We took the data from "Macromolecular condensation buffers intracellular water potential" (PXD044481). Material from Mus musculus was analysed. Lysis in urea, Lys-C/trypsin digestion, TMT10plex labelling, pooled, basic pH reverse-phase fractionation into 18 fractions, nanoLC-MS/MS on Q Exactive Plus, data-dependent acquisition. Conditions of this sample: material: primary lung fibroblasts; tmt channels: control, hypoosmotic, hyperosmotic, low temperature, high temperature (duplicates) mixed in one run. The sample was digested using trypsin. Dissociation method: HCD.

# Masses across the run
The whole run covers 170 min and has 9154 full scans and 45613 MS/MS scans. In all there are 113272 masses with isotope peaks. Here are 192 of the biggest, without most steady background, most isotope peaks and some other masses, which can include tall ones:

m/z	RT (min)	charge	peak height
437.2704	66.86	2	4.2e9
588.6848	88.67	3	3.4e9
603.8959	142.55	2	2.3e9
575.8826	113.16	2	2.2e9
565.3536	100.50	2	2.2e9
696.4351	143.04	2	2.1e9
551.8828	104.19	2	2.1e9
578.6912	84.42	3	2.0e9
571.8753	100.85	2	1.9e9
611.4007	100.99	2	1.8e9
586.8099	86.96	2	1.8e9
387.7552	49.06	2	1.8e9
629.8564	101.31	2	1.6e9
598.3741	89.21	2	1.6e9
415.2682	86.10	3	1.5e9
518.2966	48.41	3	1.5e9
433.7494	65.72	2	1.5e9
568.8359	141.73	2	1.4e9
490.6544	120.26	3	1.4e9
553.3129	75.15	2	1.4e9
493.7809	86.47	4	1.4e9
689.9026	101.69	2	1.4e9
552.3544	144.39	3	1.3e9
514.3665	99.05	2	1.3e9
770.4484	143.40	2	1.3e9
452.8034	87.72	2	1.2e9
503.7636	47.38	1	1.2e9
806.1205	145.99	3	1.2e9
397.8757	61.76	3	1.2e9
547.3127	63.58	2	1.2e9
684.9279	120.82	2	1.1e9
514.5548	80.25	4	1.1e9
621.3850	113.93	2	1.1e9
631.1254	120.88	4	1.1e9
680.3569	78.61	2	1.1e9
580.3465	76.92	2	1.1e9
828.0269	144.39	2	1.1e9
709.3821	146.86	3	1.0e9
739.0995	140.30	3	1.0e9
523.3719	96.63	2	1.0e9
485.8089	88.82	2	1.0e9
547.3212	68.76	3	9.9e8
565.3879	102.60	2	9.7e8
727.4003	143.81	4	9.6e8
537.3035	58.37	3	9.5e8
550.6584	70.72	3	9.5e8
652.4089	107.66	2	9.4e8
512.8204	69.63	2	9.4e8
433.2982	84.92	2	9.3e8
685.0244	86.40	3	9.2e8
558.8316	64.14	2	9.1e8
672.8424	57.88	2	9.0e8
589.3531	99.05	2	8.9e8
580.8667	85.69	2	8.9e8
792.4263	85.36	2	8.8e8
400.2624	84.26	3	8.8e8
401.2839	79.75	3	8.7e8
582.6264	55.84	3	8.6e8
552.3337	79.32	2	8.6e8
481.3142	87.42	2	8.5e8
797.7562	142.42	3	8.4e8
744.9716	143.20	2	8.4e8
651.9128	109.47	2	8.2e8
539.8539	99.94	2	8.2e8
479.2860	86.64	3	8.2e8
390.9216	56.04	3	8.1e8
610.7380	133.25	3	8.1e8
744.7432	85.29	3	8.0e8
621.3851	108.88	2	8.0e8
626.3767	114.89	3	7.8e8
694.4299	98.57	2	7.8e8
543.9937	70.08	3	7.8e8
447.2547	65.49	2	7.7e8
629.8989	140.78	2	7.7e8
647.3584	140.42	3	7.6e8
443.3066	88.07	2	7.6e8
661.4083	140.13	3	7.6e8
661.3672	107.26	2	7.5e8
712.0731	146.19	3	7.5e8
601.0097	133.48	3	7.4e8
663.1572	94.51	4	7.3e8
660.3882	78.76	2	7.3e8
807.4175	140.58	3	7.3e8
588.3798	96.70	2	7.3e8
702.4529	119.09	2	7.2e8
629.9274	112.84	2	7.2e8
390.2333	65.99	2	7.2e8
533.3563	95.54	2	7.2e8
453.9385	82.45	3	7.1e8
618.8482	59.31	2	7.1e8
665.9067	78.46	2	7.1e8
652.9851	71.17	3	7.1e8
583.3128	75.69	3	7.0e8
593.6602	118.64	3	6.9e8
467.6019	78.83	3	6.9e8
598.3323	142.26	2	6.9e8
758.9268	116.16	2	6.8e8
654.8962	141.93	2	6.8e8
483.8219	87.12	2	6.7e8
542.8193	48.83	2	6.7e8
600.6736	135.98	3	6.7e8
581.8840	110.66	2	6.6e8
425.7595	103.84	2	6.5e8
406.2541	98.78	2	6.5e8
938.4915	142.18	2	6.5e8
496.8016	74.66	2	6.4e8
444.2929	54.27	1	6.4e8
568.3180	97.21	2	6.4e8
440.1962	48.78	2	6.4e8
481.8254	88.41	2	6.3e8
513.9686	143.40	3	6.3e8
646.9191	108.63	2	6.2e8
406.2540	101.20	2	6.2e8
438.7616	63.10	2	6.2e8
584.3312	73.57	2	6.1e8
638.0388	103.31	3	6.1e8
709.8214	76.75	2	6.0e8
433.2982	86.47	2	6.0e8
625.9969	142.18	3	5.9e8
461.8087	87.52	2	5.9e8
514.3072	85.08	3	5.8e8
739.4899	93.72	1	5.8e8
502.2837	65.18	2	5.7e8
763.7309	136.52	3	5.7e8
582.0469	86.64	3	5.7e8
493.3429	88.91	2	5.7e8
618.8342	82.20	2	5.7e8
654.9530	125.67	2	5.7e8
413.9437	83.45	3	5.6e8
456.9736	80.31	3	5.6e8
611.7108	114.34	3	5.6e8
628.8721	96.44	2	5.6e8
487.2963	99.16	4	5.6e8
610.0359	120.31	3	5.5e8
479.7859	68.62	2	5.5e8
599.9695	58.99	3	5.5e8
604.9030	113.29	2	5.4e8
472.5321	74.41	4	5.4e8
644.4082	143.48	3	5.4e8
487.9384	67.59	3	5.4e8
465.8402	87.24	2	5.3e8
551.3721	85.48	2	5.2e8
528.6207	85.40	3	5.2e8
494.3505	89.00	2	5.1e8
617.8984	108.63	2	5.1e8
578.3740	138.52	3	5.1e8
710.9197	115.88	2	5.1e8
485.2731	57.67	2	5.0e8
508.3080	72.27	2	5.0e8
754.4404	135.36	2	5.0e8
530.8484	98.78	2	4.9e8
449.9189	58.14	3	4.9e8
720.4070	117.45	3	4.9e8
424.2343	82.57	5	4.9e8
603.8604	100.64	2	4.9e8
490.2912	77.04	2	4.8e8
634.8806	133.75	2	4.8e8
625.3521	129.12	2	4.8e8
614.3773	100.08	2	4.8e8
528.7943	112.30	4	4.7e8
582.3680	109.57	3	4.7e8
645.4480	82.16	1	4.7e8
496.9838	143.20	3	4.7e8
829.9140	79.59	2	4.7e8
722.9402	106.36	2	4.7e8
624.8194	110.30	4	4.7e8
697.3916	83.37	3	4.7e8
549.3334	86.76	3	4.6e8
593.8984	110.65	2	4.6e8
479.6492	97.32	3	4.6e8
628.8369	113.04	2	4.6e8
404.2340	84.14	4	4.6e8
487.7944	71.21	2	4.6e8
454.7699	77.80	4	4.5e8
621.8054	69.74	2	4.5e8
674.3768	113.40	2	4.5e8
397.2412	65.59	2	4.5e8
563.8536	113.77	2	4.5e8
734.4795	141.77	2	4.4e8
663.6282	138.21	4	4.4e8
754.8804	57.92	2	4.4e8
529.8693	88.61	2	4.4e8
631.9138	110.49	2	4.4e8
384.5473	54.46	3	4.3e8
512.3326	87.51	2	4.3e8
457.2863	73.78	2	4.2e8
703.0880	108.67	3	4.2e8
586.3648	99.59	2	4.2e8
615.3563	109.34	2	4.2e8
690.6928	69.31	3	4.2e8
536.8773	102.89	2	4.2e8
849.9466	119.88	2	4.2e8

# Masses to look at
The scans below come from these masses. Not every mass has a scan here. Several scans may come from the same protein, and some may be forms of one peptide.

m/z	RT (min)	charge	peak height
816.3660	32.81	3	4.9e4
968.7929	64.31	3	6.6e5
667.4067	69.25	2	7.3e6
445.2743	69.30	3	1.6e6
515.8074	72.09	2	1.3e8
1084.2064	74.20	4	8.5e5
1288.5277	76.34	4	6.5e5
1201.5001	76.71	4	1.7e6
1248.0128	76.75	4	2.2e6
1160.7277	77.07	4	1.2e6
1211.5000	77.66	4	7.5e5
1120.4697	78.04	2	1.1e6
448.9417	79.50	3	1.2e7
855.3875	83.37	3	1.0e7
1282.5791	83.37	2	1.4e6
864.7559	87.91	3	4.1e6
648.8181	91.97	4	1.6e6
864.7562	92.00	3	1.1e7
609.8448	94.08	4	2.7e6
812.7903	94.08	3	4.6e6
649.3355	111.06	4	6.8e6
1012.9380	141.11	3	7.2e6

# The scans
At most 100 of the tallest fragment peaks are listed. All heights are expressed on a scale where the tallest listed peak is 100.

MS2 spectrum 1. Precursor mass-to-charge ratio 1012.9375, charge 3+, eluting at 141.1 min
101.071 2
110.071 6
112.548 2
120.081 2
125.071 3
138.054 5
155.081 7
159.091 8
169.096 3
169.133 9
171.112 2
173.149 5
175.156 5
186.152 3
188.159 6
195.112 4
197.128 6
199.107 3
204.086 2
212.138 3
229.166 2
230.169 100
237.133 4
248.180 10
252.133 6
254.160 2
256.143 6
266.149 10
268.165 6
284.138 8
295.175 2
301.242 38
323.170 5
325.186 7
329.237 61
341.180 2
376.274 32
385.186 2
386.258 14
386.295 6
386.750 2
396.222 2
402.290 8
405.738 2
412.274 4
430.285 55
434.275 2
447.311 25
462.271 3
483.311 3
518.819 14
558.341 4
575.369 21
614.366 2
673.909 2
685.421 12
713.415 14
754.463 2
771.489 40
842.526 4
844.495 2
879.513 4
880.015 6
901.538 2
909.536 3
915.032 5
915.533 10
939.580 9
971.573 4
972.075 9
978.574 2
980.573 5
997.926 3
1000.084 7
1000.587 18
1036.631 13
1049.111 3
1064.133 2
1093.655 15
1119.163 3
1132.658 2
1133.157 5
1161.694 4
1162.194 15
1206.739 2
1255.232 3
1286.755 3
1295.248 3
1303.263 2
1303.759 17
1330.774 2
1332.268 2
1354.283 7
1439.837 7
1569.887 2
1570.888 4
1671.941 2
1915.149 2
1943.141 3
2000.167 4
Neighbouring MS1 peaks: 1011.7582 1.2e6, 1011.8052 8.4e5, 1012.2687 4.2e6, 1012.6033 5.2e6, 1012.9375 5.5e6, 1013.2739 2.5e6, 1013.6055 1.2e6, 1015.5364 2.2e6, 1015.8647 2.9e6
First choice: [+229.1629]-VTPWPVALPRPTAAAALGPPAPVQAK[+229.1629] picked at isotope +2
Confidence in the match: 0.99
Lower-ranked matches: none close
Ion assignments:
101.07: immonium Q
155.08: internal GP
159.09: immonium W
169.10: internal PA
169.13: internal PV-CO
171.11: internal VA
195.11: internal PP
197.13: internal PV
199.11: internal TP
230.17: whole tag
252.13: internal GPP
254.16: internal PR
256.14: internal PW-CO
266.15: internal PPA
268.17: internal PVA
284.14: internal PW
301.24: a1
323.17: internal GPPA
325.19: internal PVQ
329.24: b1
341.18: internal PTAA
376.27: y1
385.19: internal TPW
396.22: internal APVQ
402.29: a2
412.27: b2-H2O
430.29: b2
447.31: y2
462.27: internal PPAPV
518.82: y8++
558.34: y3-NH3
575.37: y3
673.91: b10++
685.42: a4
713.42: b4
754.46: y5-NH3
771.49: y5
842.53: y6
879.51: b15++
880.02: b15++ isotope
909.54: b6
915.03: b16++
915.53: b16++ isotope
939.58: y7
971.57: b17++
972.08: b17++ isotope
980.57: b7
1000.08: b18++
1000.59: b18++ isotope
1036.63: y8
1093.66: b8
1132.66: b21++
1133.16: b21++ isotope
1161.69: y22++
1162.19: y22++ isotope
1206.74: y10
1303.26: y24++
1303.76: y24++ isotope

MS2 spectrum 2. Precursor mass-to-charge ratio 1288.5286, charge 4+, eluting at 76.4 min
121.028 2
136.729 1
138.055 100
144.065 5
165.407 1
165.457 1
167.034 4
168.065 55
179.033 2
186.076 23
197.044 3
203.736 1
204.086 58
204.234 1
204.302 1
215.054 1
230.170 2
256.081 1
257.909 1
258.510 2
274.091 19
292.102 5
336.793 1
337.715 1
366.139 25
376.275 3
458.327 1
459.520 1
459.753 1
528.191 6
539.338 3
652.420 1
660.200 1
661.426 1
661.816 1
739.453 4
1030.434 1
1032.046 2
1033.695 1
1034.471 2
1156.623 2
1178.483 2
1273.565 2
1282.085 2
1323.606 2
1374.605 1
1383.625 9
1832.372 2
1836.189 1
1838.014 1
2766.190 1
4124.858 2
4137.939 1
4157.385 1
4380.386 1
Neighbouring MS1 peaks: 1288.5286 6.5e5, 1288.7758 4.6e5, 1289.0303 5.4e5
First choice: [+229.1629]-EGETC[+57.0215]GAEDNDTC[+57.0215]GVSLYK[+229.1629] plus an N-glycan near 2588 Da; its composition is open
Confidence in the match: 0.90
Lower-ranked matches: none close
Ion assignments:
138.06: ox HexNAc fragment
144.07: ox HexNAc fragment
168.07: ox HexNAc-2H2O
186.08: ox HexNAc-H2O
204.09: ox HexNAc
230.17: whole tag
366.14: ox HexHexNAc
376.28: y1
528.19: ox Hex2HexNAc
539.34: y2
652.42: y3
739.45: y4
1156.62: y8
1178.48: b9
1282.09: Y0++
1383.63: Y1++

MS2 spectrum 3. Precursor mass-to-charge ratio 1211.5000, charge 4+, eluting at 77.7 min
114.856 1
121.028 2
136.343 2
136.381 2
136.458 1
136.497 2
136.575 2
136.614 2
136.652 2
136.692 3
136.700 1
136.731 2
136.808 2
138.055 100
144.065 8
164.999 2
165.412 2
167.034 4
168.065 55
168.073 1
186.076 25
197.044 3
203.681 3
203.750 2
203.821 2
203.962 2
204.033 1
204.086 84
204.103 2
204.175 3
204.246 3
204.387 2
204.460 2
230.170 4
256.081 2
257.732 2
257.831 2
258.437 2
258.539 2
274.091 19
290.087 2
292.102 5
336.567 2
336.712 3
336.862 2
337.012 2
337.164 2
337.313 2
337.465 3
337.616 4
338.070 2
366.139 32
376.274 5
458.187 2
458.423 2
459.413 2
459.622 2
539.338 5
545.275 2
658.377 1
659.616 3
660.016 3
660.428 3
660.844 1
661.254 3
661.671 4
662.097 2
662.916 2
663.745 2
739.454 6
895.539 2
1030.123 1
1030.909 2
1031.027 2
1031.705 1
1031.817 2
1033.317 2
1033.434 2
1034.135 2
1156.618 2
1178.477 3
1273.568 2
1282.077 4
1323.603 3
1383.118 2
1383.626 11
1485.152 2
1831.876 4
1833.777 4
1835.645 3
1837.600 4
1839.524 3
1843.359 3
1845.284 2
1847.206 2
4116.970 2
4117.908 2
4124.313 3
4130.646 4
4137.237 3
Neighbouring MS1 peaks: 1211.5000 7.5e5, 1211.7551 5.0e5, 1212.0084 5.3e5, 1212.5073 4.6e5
First choice: [+229.1629]-EGETC[+57.0215]GAEDN[+2278.8092]DTC[+57.0215]GVSLYK[+229.1629] picked at isotope +1
Confidence in the match: 0.90
Lower-ranked matches: none close
Ion assignments:
138.06: ox HexNAc fragment
144.07: ox HexNAc fragment
168.07: ox HexNAc-2H2O
186.08: ox HexNAc-H2O
204.09: ox HexNAc
230.17: whole tag
274.09: ox NeuAc-H2O
292.10: ox NeuAc
366.14: ox HexHexNAc
376.27: y1
539.34: y2
545.28: b3
739.45: y4
895.54: y6
1156.62: y8
1178.48: b9
1282.08: Y0++
1383.63: Y1++
1485.15: Y2++

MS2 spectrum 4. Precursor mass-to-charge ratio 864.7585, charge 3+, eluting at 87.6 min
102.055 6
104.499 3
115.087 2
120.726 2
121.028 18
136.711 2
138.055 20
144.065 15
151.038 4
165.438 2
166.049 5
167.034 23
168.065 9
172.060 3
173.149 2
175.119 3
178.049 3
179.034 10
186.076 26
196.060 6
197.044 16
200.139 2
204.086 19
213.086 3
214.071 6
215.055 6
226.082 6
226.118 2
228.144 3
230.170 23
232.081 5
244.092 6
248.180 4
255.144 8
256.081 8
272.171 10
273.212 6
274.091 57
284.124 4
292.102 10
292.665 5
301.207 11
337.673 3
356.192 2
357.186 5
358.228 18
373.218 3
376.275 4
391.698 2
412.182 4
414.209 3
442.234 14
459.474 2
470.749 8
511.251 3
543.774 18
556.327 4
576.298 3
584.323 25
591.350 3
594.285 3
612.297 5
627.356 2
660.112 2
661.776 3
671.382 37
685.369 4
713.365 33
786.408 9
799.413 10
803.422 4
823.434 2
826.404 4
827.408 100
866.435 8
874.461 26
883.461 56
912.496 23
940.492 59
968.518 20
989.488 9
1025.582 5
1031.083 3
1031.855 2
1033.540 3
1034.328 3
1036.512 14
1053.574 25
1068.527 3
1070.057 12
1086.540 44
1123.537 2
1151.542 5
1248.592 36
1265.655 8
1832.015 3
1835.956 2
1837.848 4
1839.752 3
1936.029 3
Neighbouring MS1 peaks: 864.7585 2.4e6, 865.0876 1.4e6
First choice: [+229.1629]-AGPEENLIPDAQVT[+656.2276]PR
Confidence in the match: 0.90
Lower-ranked matches: none close
Ion assignments:
102.06: immonium E
138.06: ox HexNAc fragment
144.07: ox HexNAc fragment
168.07: ox HexNAc-2H2O
175.12: y1
186.08: ox HexNAc-H2O
204.09: ox HexNAc
213.09: internal PD
226.08: internal EN-H2O
230.17: whole tag
244.09: internal EN
255.14: y2-NH3
272.17: y2
273.21: a1
274.09: ox NeuAc-H2O
284.12: internal GPE
292.10: ox NeuAc
301.21: b1
356.19: y3-NH3
358.23: b2
373.22: y3
412.18: internal PDAQ
442.23: y8++
511.25: internal PDAQV
556.33: a4
584.32: b4
612.30: internal PDAQVT
671.38: y6
685.37: a5
713.37: b5
786.41: y7
799.41: a6
827.41: b6
866.44: y8-NH3
883.46: y8
912.50: a7
940.49: b7
968.52: Y0++
1025.58: a8
1053.57: b8
1070.06: Y1++
1265.66: b10
1936.03: Y0

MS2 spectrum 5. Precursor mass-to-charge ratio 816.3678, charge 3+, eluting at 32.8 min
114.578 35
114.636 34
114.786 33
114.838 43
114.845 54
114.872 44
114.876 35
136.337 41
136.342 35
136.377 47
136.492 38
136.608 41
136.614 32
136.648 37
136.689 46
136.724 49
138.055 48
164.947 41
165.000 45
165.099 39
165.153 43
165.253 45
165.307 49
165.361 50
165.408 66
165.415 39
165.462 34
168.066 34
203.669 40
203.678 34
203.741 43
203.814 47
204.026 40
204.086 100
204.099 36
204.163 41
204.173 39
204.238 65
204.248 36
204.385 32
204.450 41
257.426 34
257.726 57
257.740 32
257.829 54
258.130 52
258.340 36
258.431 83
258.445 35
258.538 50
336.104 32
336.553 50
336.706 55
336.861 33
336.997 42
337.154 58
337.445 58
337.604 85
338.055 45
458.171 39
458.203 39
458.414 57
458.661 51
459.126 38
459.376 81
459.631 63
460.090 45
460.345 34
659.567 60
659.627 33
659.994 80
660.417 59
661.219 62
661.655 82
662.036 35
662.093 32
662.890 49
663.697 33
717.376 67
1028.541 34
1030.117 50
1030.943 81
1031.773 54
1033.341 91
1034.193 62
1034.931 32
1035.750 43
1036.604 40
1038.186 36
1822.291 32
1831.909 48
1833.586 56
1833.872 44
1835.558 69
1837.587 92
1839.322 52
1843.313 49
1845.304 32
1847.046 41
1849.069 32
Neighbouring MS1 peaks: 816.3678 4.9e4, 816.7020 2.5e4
First choice: not identified

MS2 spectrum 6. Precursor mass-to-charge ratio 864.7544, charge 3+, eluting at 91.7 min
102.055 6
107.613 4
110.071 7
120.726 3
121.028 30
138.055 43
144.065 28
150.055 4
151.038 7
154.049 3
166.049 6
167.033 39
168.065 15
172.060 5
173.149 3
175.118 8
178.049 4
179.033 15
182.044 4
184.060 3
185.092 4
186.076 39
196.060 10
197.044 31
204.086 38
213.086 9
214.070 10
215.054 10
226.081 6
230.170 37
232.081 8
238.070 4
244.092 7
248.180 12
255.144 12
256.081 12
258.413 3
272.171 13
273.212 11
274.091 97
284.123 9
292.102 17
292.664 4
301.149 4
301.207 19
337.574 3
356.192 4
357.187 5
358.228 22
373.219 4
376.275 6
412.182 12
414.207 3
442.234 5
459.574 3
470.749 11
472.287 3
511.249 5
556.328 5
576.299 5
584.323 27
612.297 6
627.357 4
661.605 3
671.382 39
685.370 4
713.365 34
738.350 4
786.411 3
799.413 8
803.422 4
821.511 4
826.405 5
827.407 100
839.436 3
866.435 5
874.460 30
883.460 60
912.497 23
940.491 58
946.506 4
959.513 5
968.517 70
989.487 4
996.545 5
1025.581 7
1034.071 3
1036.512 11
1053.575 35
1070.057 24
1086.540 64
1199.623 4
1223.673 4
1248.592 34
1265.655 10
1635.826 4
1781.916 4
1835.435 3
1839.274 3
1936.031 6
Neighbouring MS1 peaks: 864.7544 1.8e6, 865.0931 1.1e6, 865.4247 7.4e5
First choice: [+229.1629]-AGPEENLIPDAQVT[+656.2276]PR
Confidence in the match: 0.90
Lower-ranked matches: none close
Ion assignments:
102.06: immonium E
138.06: ox HexNAc fragment
144.07: ox HexNAc fragment
168.07: ox HexNAc-2H2O
175.12: y1
185.09: internal PD-CO
186.08: ox HexNAc-H2O
204.09: ox HexNAc
213.09: internal PD
226.08: internal EN-H2O
230.17: whole tag
244.09: internal EN
255.14: y2-NH3
272.17: y2
273.21: a1
274.09: ox NeuAc-H2O
284.12: internal GPE
292.10: ox NeuAc
301.21: b1
356.19: y3-NH3
358.23: b2
373.22: y3
412.18: internal PDAQ
442.23: y8++
472.29: y4
511.25: internal PDAQV
556.33: a4
584.32: b4
612.30: internal PDAQVT
671.38: y6
685.37: a5
713.37: b5
786.41: y7
799.41: a6
827.41: b6
866.44: y8-NH3
883.46: y8
912.50: a7
940.49: b7
968.52: Y0++
996.55: y9
1025.58: a8
1053.58: b8
1070.06: Y1++
1223.67: y11
1265.66: b10
1635.83: y15
1936.03: Y0

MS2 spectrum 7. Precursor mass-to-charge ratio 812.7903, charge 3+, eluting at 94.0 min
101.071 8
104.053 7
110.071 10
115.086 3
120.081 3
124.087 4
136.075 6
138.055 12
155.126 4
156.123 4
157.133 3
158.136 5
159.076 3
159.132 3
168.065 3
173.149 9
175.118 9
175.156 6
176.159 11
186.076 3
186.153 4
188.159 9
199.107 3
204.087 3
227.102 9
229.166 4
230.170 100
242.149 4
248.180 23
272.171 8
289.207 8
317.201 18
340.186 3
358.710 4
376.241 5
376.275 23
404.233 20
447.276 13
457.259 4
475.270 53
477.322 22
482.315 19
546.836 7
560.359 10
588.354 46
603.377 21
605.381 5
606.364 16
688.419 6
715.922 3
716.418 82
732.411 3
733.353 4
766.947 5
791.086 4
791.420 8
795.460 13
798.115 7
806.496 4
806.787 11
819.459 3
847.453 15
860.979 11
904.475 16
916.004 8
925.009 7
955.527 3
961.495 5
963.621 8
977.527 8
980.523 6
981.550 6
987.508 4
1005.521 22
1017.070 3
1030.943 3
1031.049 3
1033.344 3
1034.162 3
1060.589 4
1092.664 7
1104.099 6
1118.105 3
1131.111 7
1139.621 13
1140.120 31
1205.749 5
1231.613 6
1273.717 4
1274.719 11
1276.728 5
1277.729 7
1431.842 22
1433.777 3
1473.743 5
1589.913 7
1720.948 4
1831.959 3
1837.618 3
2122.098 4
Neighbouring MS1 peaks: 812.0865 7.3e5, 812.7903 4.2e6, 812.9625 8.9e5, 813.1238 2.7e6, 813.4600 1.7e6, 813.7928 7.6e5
First choice: [+229.1629]-SSAIQMGTPELEK[+229.1629]ETK[+229.1629]
Confidence in the match: 0.99
Lower-ranked matches: none close
Ion assignments:
101.07: immonium Q
104.05: immonium M
159.08: internal SA
199.11: internal TP
227.10: internal PE
230.17: whole tag
242.15: internal IQ
289.21: a1
317.20: b1
340.19: internal PEL
376.24: a2
376.28: y1
404.23: b2
447.28: a3
457.26: b3-H2O
475.27: b3
477.32: y2
482.32: y4++
546.84: y5++
560.36: a4
588.35: b4
603.38: y6++
606.36: y3
688.42: a5
716.42: b5
766.95: y9++
795.46: y10++
806.79: parent-H2O+++
819.46: a6
847.45: b6
860.98: y11++
904.48: b7
916.00: b13++
925.01: y12++
955.53: internal PELEK[+229.1629]E
963.62: y4
977.53: a8
980.52: b14++
981.55: y13++
987.51: b8-H2O
1005.52: b8
1017.07: y14++
1031.05: b15++
1060.59: y15++
1092.66: y5
1205.75: y6
1231.61: b10
1431.84: y8
1473.74: b12
1589.91: y10
1720.95: y11

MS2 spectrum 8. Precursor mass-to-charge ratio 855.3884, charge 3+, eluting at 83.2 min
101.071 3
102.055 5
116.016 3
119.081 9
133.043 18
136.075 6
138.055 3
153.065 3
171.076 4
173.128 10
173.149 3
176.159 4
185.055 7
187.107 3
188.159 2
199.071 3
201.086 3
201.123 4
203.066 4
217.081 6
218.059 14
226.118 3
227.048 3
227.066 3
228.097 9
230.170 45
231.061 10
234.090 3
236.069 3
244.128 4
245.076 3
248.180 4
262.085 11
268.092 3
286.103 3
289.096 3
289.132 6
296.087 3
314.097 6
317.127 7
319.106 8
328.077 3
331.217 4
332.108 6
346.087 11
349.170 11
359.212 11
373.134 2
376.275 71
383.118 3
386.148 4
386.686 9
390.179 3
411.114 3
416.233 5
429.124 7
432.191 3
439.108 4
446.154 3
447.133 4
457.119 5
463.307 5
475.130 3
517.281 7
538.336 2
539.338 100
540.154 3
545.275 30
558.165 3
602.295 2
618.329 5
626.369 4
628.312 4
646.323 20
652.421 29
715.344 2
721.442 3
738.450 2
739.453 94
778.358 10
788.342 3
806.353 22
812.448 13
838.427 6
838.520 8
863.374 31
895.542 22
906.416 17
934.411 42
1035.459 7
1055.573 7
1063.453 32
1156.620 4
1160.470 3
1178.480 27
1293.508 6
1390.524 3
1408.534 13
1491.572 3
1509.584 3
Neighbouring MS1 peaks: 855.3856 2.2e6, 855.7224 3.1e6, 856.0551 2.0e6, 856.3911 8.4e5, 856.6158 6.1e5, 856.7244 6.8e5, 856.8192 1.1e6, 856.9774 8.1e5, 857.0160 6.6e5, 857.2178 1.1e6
First choice: [+229.1629]-EGETC[+57.0215]GAEDN[+0.9840]DTC[+57.0215]GVSLYK[+229.1629]
Confidence in the match: 0.99
Lower-ranked matches: none close
Ion assignments:
102.06: immonium E
133.04: immonium C(cam)
136.08: immonium Y
173.13: internal SL-CO
187.11: internal VS
199.07: internal DT-H2O
201.09: internal AE
201.12: internal SL
203.07: internal DN[+0.9840]-CO
217.08: internal DT
218.06: internal C[+57.0215]G
226.12: internal GVS-H2O
227.07: internal ED-H2O
230.17: whole tag
231.06: internal DN[+0.9840]
234.09: internal TC[+57.0215]-CO
244.13: internal GVS
245.08: internal ED
262.09: internal TC[+57.0215]
289.10: internal C[+57.0215]GA
314.10: internal N[+0.9840]DT-H2O
317.13: internal C[+57.0215]GV
319.11: internal TC[+57.0215]G
331.22: a1
332.11: internal N[+0.9840]DT
346.09: internal DN[+0.9840]D
359.21: b1
373.13: internal GAED
376.28: y1
416.23: b2
447.13: internal DN[+0.9840]DT
475.13: internal EDN[+0.9840]D
517.28: a3
539.34: y2
545.28: b3
618.33: a4
628.31: b4-H2O
646.32: b4
652.42: y3
721.44: y4-H2O
739.45: y4
778.36: a5
788.34: b5-H2O
806.35: b5
838.52: y5
863.37: b6
895.54: y6
906.42: a7
934.41: b7
1035.46: a8
1055.57: y7
1063.45: b8
1156.62: y8
1160.47: b9-H2O
1178.48: b9
1293.51: b10
1390.52: b11-H2O
1408.53: b11
1491.57: b12-H2O
1509.58: b12

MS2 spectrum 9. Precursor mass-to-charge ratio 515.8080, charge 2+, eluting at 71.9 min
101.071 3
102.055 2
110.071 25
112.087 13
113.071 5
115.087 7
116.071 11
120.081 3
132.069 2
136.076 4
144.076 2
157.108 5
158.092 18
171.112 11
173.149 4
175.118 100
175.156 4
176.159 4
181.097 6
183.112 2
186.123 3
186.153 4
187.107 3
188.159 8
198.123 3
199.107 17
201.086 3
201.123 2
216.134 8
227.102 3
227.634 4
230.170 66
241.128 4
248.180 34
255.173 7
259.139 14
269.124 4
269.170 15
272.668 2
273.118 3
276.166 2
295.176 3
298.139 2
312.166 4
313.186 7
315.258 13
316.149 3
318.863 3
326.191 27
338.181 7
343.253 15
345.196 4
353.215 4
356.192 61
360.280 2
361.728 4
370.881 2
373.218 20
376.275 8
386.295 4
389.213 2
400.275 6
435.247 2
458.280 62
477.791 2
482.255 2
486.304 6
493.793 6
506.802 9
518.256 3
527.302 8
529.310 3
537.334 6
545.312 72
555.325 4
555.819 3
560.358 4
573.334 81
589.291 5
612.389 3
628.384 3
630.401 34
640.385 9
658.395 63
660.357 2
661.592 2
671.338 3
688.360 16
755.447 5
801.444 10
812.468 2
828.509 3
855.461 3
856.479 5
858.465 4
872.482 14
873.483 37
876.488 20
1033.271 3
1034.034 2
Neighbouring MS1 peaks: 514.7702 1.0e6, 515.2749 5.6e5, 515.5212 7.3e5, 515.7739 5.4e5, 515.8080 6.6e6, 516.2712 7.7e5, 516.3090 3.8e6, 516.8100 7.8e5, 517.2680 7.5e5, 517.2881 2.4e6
First choice: [+229.1629]-LDSLPTR
Confidence in the match: 0.95
Lower-ranked matches: none close
Ion assignments:
112.09: immonium R-NH3
157.11: y1-H2O
158.09: y1-NH3
171.11: internal PT-CO
175.12: y1
181.10: internal PT-H2O
183.11: internal SL-H2O
199.11: internal PT
201.12: internal SL
230.17: whole tag
259.14: y2-NH3
276.17: y2
298.14: internal DSL-H2O
315.26: a1
316.15: internal DSL
343.25: b1
356.19: y3-NH3
373.22: y3
458.28: b2
486.30: y4
506.80: parent-H2O++
527.30: b3-H2O
545.31: b3
555.33: y5-H2O
573.33: y5
630.40: a4
640.39: b4-H2O
658.40: b4
671.34: y6-NH3
688.36: y6
755.45: b5

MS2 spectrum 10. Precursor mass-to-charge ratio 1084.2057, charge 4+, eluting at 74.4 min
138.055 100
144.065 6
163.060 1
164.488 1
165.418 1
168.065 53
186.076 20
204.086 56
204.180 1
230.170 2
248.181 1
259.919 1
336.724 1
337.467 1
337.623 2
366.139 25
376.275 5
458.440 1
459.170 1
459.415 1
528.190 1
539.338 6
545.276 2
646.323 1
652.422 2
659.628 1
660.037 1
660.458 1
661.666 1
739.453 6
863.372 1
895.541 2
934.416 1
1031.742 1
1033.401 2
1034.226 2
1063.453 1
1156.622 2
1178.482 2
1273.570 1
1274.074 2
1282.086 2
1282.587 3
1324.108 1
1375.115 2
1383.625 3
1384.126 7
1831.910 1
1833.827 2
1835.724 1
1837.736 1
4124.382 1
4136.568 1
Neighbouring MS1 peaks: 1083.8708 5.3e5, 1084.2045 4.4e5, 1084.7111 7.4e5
First choice: [+229.1629]-EGETC[+57.0215]GAEDNDTC[+57.0215]GVSLYK[+229.1629] with an N-glycan of about 1769 Da, composition not settled, taking the precursor as the M+2 isotope peak
Confidence in the match: 0.90
Lower-ranked matches: none close
Ion assignments:
138.06: ox HexNAc fragment
144.07: ox HexNAc fragment
168.07: ox HexNAc-2H2O
186.08: ox HexNAc-H2O
204.09: ox HexNAc
230.17: whole tag
366.14: ox HexHexNAc
376.28: y1
528.19: ox Hex2HexNAc
539.34: y2
545.28: b3
646.32: b4
652.42: y3
739.45: y4
863.37: b6
895.54: y6
934.42: b7
1063.45: b8
1156.62: y8
1178.48: b9
1282.09: Y0++
1282.59: Y0++ isotope
1383.63: Y1++
1384.13: Y1++ isotope

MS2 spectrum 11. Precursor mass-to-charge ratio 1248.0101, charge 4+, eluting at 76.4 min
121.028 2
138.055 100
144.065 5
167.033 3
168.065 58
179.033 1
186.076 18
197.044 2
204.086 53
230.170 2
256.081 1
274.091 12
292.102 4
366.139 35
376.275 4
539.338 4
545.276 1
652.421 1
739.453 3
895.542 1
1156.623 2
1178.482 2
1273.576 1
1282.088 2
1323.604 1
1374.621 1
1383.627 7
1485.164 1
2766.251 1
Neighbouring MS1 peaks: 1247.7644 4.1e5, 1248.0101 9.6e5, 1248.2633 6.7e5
First choice: [+229.1629]-EGETC[+57.0215]GAEDNDTC[+57.0215]GVSLYK[+229.1629], glycosylated (about 2426 Da of glycan, composition uncertain)
Confidence in the match: 0.90
Lower-ranked matches: none close
Ion assignments:
138.06: ox HexNAc fragment
144.07: ox HexNAc fragment
168.07: ox HexNAc-2H2O
186.08: ox HexNAc-H2O
204.09: ox HexNAc
230.17: whole tag
366.14: ox HexHexNAc
376.28: y1
539.34: y2
545.28: b3
652.42: y3
739.45: y4
895.54: y6
1156.62: y8
1178.48: b9
1282.09: Y0++
1383.63: Y1++
1485.16: Y2++
2766.25: Y1

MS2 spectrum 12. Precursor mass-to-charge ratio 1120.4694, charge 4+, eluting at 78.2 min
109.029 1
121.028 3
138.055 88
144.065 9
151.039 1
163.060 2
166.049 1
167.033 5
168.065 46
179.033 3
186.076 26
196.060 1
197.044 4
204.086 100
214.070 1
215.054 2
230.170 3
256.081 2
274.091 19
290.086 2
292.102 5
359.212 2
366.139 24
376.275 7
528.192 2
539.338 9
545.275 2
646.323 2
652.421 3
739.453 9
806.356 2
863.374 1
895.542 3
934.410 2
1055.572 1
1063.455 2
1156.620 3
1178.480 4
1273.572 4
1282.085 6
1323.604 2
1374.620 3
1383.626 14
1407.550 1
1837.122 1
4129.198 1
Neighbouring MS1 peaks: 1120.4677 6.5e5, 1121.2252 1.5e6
First choice: [+229.1629]-EGETC[+57.0215]GAEDN[+1913.6770]DTC[+57.0215]GVSLYK[+229.1629] picked at isotope +2
Confidence in the match: 0.90
Lower-ranked matches: none close
Ion assignments:
138.06: ox HexNAc fragment
144.07: ox HexNAc fragment
168.07: ox HexNAc-2H2O
186.08: ox HexNAc-H2O
204.09: ox HexNAc
230.17: whole tag
274.09: ox NeuAc-H2O
292.10: ox NeuAc
359.21: b1
366.14: ox HexHexNAc
376.28: y1
528.19: ox Hex2HexNAc
539.34: y2
545.28: b3
646.32: b4
652.42: y3
739.45: y4
806.36: b5
863.37: b6
895.54: y6
934.41: b7
1055.57: y7
1063.46: b8
1156.62: y8
1178.48: b9
1282.09: Y0++
1383.63: Y1++
1407.55: b11

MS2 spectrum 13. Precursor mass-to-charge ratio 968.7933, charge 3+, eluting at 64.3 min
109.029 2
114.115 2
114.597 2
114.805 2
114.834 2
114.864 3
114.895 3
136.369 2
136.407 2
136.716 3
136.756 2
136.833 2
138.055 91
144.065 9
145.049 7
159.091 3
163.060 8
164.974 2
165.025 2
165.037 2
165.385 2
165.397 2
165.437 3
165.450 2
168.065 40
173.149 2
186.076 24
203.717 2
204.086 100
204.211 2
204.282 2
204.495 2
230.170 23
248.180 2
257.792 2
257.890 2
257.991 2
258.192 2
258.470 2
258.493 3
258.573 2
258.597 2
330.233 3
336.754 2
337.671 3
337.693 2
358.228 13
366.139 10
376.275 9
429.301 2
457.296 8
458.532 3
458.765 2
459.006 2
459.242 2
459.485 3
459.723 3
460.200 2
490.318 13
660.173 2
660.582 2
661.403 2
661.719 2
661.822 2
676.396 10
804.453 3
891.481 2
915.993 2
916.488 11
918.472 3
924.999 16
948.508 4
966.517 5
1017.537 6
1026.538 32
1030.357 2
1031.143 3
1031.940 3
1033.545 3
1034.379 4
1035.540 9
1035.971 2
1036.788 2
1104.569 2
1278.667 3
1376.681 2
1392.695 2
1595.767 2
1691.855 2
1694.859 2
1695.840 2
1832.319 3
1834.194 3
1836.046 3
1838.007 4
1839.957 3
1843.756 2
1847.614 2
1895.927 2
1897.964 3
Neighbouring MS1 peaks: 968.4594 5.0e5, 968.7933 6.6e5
First choice: [+229.1629]-QVN[+1054.3700]GSVSGSQWNK[+229.1629] picked at isotope +1
Confidence in the match: 0.90
Lower-ranked matches: none close
Ion assignments:
138.06: ox HexNAc fragment
144.07: ox HexNAc fragment
159.09: immonium W
168.07: ox HexNAc-2H2O
186.08: ox HexNAc-H2O
204.09: ox HexNAc
230.17: whole tag
330.23: a1
358.23: b1
366.14: ox HexHexNAc
376.28: y1
429.30: a2
457.30: b2
490.32: y2
676.40: y3
804.45: y4
891.48: y5
925.00: Y0++
948.51: y6
1017.54: y7-H2O
1026.54: Y1++
1035.54: y7
1278.67: y10
1392.70: y11

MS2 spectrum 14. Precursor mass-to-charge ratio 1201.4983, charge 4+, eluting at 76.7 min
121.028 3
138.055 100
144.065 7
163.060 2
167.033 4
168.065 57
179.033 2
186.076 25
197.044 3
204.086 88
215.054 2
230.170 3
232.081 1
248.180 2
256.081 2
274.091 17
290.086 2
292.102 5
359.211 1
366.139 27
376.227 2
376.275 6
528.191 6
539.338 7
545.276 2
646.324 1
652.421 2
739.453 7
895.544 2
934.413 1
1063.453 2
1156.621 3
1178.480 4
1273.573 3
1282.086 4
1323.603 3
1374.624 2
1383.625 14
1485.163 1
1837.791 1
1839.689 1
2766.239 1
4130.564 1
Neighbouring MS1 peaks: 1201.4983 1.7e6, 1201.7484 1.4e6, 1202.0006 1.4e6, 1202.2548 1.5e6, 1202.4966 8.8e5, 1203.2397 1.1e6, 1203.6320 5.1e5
First choice: [+229.1629]-EGETC[+57.0215]GAEDN[+2237.7827]DTC[+57.0215]GVSLYK[+229.1629] picked at isotope +2
Confidence in the match: 0.90
Lower-ranked matches: none close
Ion assignments:
138.06: ox HexNAc fragment
144.07: ox HexNAc fragment
168.07: ox HexNAc-2H2O
186.08: ox HexNAc-H2O
204.09: ox HexNAc
230.17: whole tag
274.09: ox NeuAc-H2O
292.10: ox NeuAc
359.21: b1
366.14: ox HexHexNAc
376.28: y1
528.19: ox Hex2HexNAc
539.34: y2
545.28: b3
646.32: b4
652.42: y3
739.45: y4
895.54: y6
934.41: b7
1063.45: b8
1156.62: y8
1178.48: b9
1282.09: Y0++
1383.63: Y1++
1485.16: Y2++
2766.24: Y1

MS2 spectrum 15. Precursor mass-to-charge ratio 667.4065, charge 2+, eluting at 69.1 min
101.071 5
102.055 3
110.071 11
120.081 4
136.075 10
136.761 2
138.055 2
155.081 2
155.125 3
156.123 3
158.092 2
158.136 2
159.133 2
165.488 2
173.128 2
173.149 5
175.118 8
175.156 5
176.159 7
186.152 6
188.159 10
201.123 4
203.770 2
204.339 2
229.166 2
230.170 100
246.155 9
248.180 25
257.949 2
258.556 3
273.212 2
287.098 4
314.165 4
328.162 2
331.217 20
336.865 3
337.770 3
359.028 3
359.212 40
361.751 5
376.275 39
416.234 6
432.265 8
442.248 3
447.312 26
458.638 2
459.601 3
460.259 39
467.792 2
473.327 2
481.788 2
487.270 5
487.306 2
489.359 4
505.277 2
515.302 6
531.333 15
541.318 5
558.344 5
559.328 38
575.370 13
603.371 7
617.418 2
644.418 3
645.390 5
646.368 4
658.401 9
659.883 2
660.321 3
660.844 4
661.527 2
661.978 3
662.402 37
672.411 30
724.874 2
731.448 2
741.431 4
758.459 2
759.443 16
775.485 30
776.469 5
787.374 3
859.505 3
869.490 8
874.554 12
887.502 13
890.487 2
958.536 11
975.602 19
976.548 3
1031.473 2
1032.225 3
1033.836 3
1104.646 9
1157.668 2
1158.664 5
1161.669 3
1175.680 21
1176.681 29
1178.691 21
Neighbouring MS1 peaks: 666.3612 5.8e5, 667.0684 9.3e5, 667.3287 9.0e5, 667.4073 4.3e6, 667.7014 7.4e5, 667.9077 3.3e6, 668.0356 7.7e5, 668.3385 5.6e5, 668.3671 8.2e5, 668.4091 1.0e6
First choice: [+229.1629]-ETVLSQAK[+229.1629]
Confidence in the match: 0.99
Lower-ranked matches: none close
Ion assignments:
101.07: immonium Q
102.06: immonium E
173.13: internal TV-CO
201.12: internal TV
230.17: whole tag
331.22: a1
359.21: b1
376.28: y1
432.27: a2
442.25: b2-H2O
447.31: y2
460.26: b2
531.33: a3
541.32: b3-H2O
558.34: y3-NH3
559.33: b3
575.37: y3
644.42: a4
658.40: parent-H2O++
662.40: y4
672.41: b4
731.45: a5
741.43: b5-H2O
758.46: y5-NH3
759.44: b5
775.49: y5
859.51: a6
869.49: b6-H2O
874.55: y6
887.50: b6
958.54: b7
975.60: y7

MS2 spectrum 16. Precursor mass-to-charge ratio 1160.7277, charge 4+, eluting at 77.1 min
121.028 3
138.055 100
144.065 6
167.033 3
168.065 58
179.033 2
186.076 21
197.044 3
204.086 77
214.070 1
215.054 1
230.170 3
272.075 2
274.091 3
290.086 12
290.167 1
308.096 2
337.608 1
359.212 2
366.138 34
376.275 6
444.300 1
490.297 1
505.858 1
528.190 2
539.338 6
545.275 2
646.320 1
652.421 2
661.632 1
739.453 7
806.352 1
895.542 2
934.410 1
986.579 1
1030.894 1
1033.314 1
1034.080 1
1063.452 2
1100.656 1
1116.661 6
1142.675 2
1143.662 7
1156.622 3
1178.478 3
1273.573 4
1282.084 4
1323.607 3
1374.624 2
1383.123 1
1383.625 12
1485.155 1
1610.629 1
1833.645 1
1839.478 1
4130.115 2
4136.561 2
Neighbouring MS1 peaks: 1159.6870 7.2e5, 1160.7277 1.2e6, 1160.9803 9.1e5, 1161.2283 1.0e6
First choice: [+229.1629]-EGETC[+57.0215]GAEDN[+2074.7094]DTC[+57.0215]GVSLYK[+229.1629] picked at isotope +2
Confidence in the match: 0.90
Lower-ranked matches: none close
Ion assignments:
138.06: ox HexNAc fragment
144.07: ox HexNAc fragment
168.07: ox HexNAc-2H2O
186.08: ox HexNAc-H2O
204.09: ox HexNAc
230.17: whole tag
290.09: ox NeuGc-H2O
308.10: ox NeuGc
359.21: b1
366.14: ox HexHexNAc
376.28: y1
528.19: ox Hex2HexNAc
539.34: y2
545.28: b3
646.32: b4
652.42: y3
739.45: y4
806.35: b5
895.54: y6
934.41: b7
1063.45: b8
1156.62: y8
1178.48: b9
1282.08: Y0++
1383.63: Y1++
1485.16: Y2++

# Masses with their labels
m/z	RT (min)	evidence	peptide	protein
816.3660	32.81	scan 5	unknown	-
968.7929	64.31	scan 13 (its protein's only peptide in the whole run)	[+229.1629]-QVN[+1054.3700]GSVSGSQWNK[+229.1629] picked at isotope +1	Ctbs (rests on one peptide)
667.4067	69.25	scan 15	[+229.1629]-ETVLSQAK[+229.1629]	Akap5
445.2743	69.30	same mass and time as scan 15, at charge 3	[+229.1629]-ETVLSQAK[+229.1629]	Akap5
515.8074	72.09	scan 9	[+229.1629]-LDSLPTR	Fbln2
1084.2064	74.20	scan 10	[+229.1629]-EGETC[+57.0215]GAEDNDTC[+57.0215]GVSLYK[+229.1629], glycosylated (about 1769 Da of glycan, composition uncertain), taking the precursor as the M+2 isotope peak	Fbln2
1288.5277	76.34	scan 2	[+229.1629]-EGETC[+57.0215]GAEDNDTC[+57.0215]GVSLYK[+229.1629] carrying about 2588 Da of N-glycan of unsettled composition	Fbln2
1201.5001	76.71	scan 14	[+229.1629]-EGETC[+57.0215]GAEDN[+2237.7827]DTC[+57.0215]GVSLYK[+229.1629] picked at isotope +2	Fbln2
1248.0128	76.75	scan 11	[+229.1629]-EGETC[+57.0215]GAEDNDTC[+57.0215]GVSLYK[+229.1629] plus an N-glycan near 2426 Da; its composition is open	Fbln2
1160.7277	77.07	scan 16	[+229.1629]-EGETC[+57.0215]GAEDN[+2074.7094]DTC[+57.0215]GVSLYK[+229.1629] picked at isotope +2	Fbln2
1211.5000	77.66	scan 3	[+229.1629]-EGETC[+57.0215]GAEDN[+2278.8092]DTC[+57.0215]GVSLYK[+229.1629] picked at isotope +1	Fbln2
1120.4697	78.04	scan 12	[+229.1629]-EGETC[+57.0215]GAEDN[+1913.6770]DTC[+57.0215]GVSLYK[+229.1629] picked at isotope +2	Fbln2
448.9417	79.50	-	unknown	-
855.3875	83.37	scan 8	[+229.1629]-EGETC[+57.0215]GAEDN[+0.9840]DTC[+57.0215]GVSLYK[+229.1629]	Fbln2
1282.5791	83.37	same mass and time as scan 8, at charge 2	[+229.1629]-EGETC[+57.0215]GAEDN[+0.9840]DTC[+57.0215]GVSLYK[+229.1629]	Fbln2
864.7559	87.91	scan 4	[+229.1629]-AGPEENLIPDAQVT[+656.2276]PR	Fbln2
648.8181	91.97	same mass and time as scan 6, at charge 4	[+229.1629]-AGPEENLIPDAQVT[+656.2276]PR	Fbln2
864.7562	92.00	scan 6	[+229.1629]-AGPEENLIPDAQVT[+656.2276]PR	Fbln2
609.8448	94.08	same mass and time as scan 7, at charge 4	[+229.1629]-SSAIQMGTPELEK[+229.1629]ETK[+229.1629]	Akap5
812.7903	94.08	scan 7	[+229.1629]-SSAIQMGTPELEK[+229.1629]ETK[+229.1629]	Akap5
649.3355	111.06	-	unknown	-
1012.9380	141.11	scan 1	[+229.1629]-VTPWPVALPRPTAAAALGPPAPVQAK[+229.1629] picked at isotope +2	Fbln2

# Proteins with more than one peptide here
- Scans 1, 2, 3, 4, 6, 8, 9, 10, 11, 12, 14 and 16: 4 peptides of Fibulin-2 (Fbln2, P37889). These scans cover residues 238-263, 296-302, 320-335 and 488-506 of its 1221 residues.
- Scans 7 and 15: 2 peptides of A-kinase anchor protein 5 (Akap5, D3YVF0). These scans cover residues 213-228 and 361-368 of its 745 residues.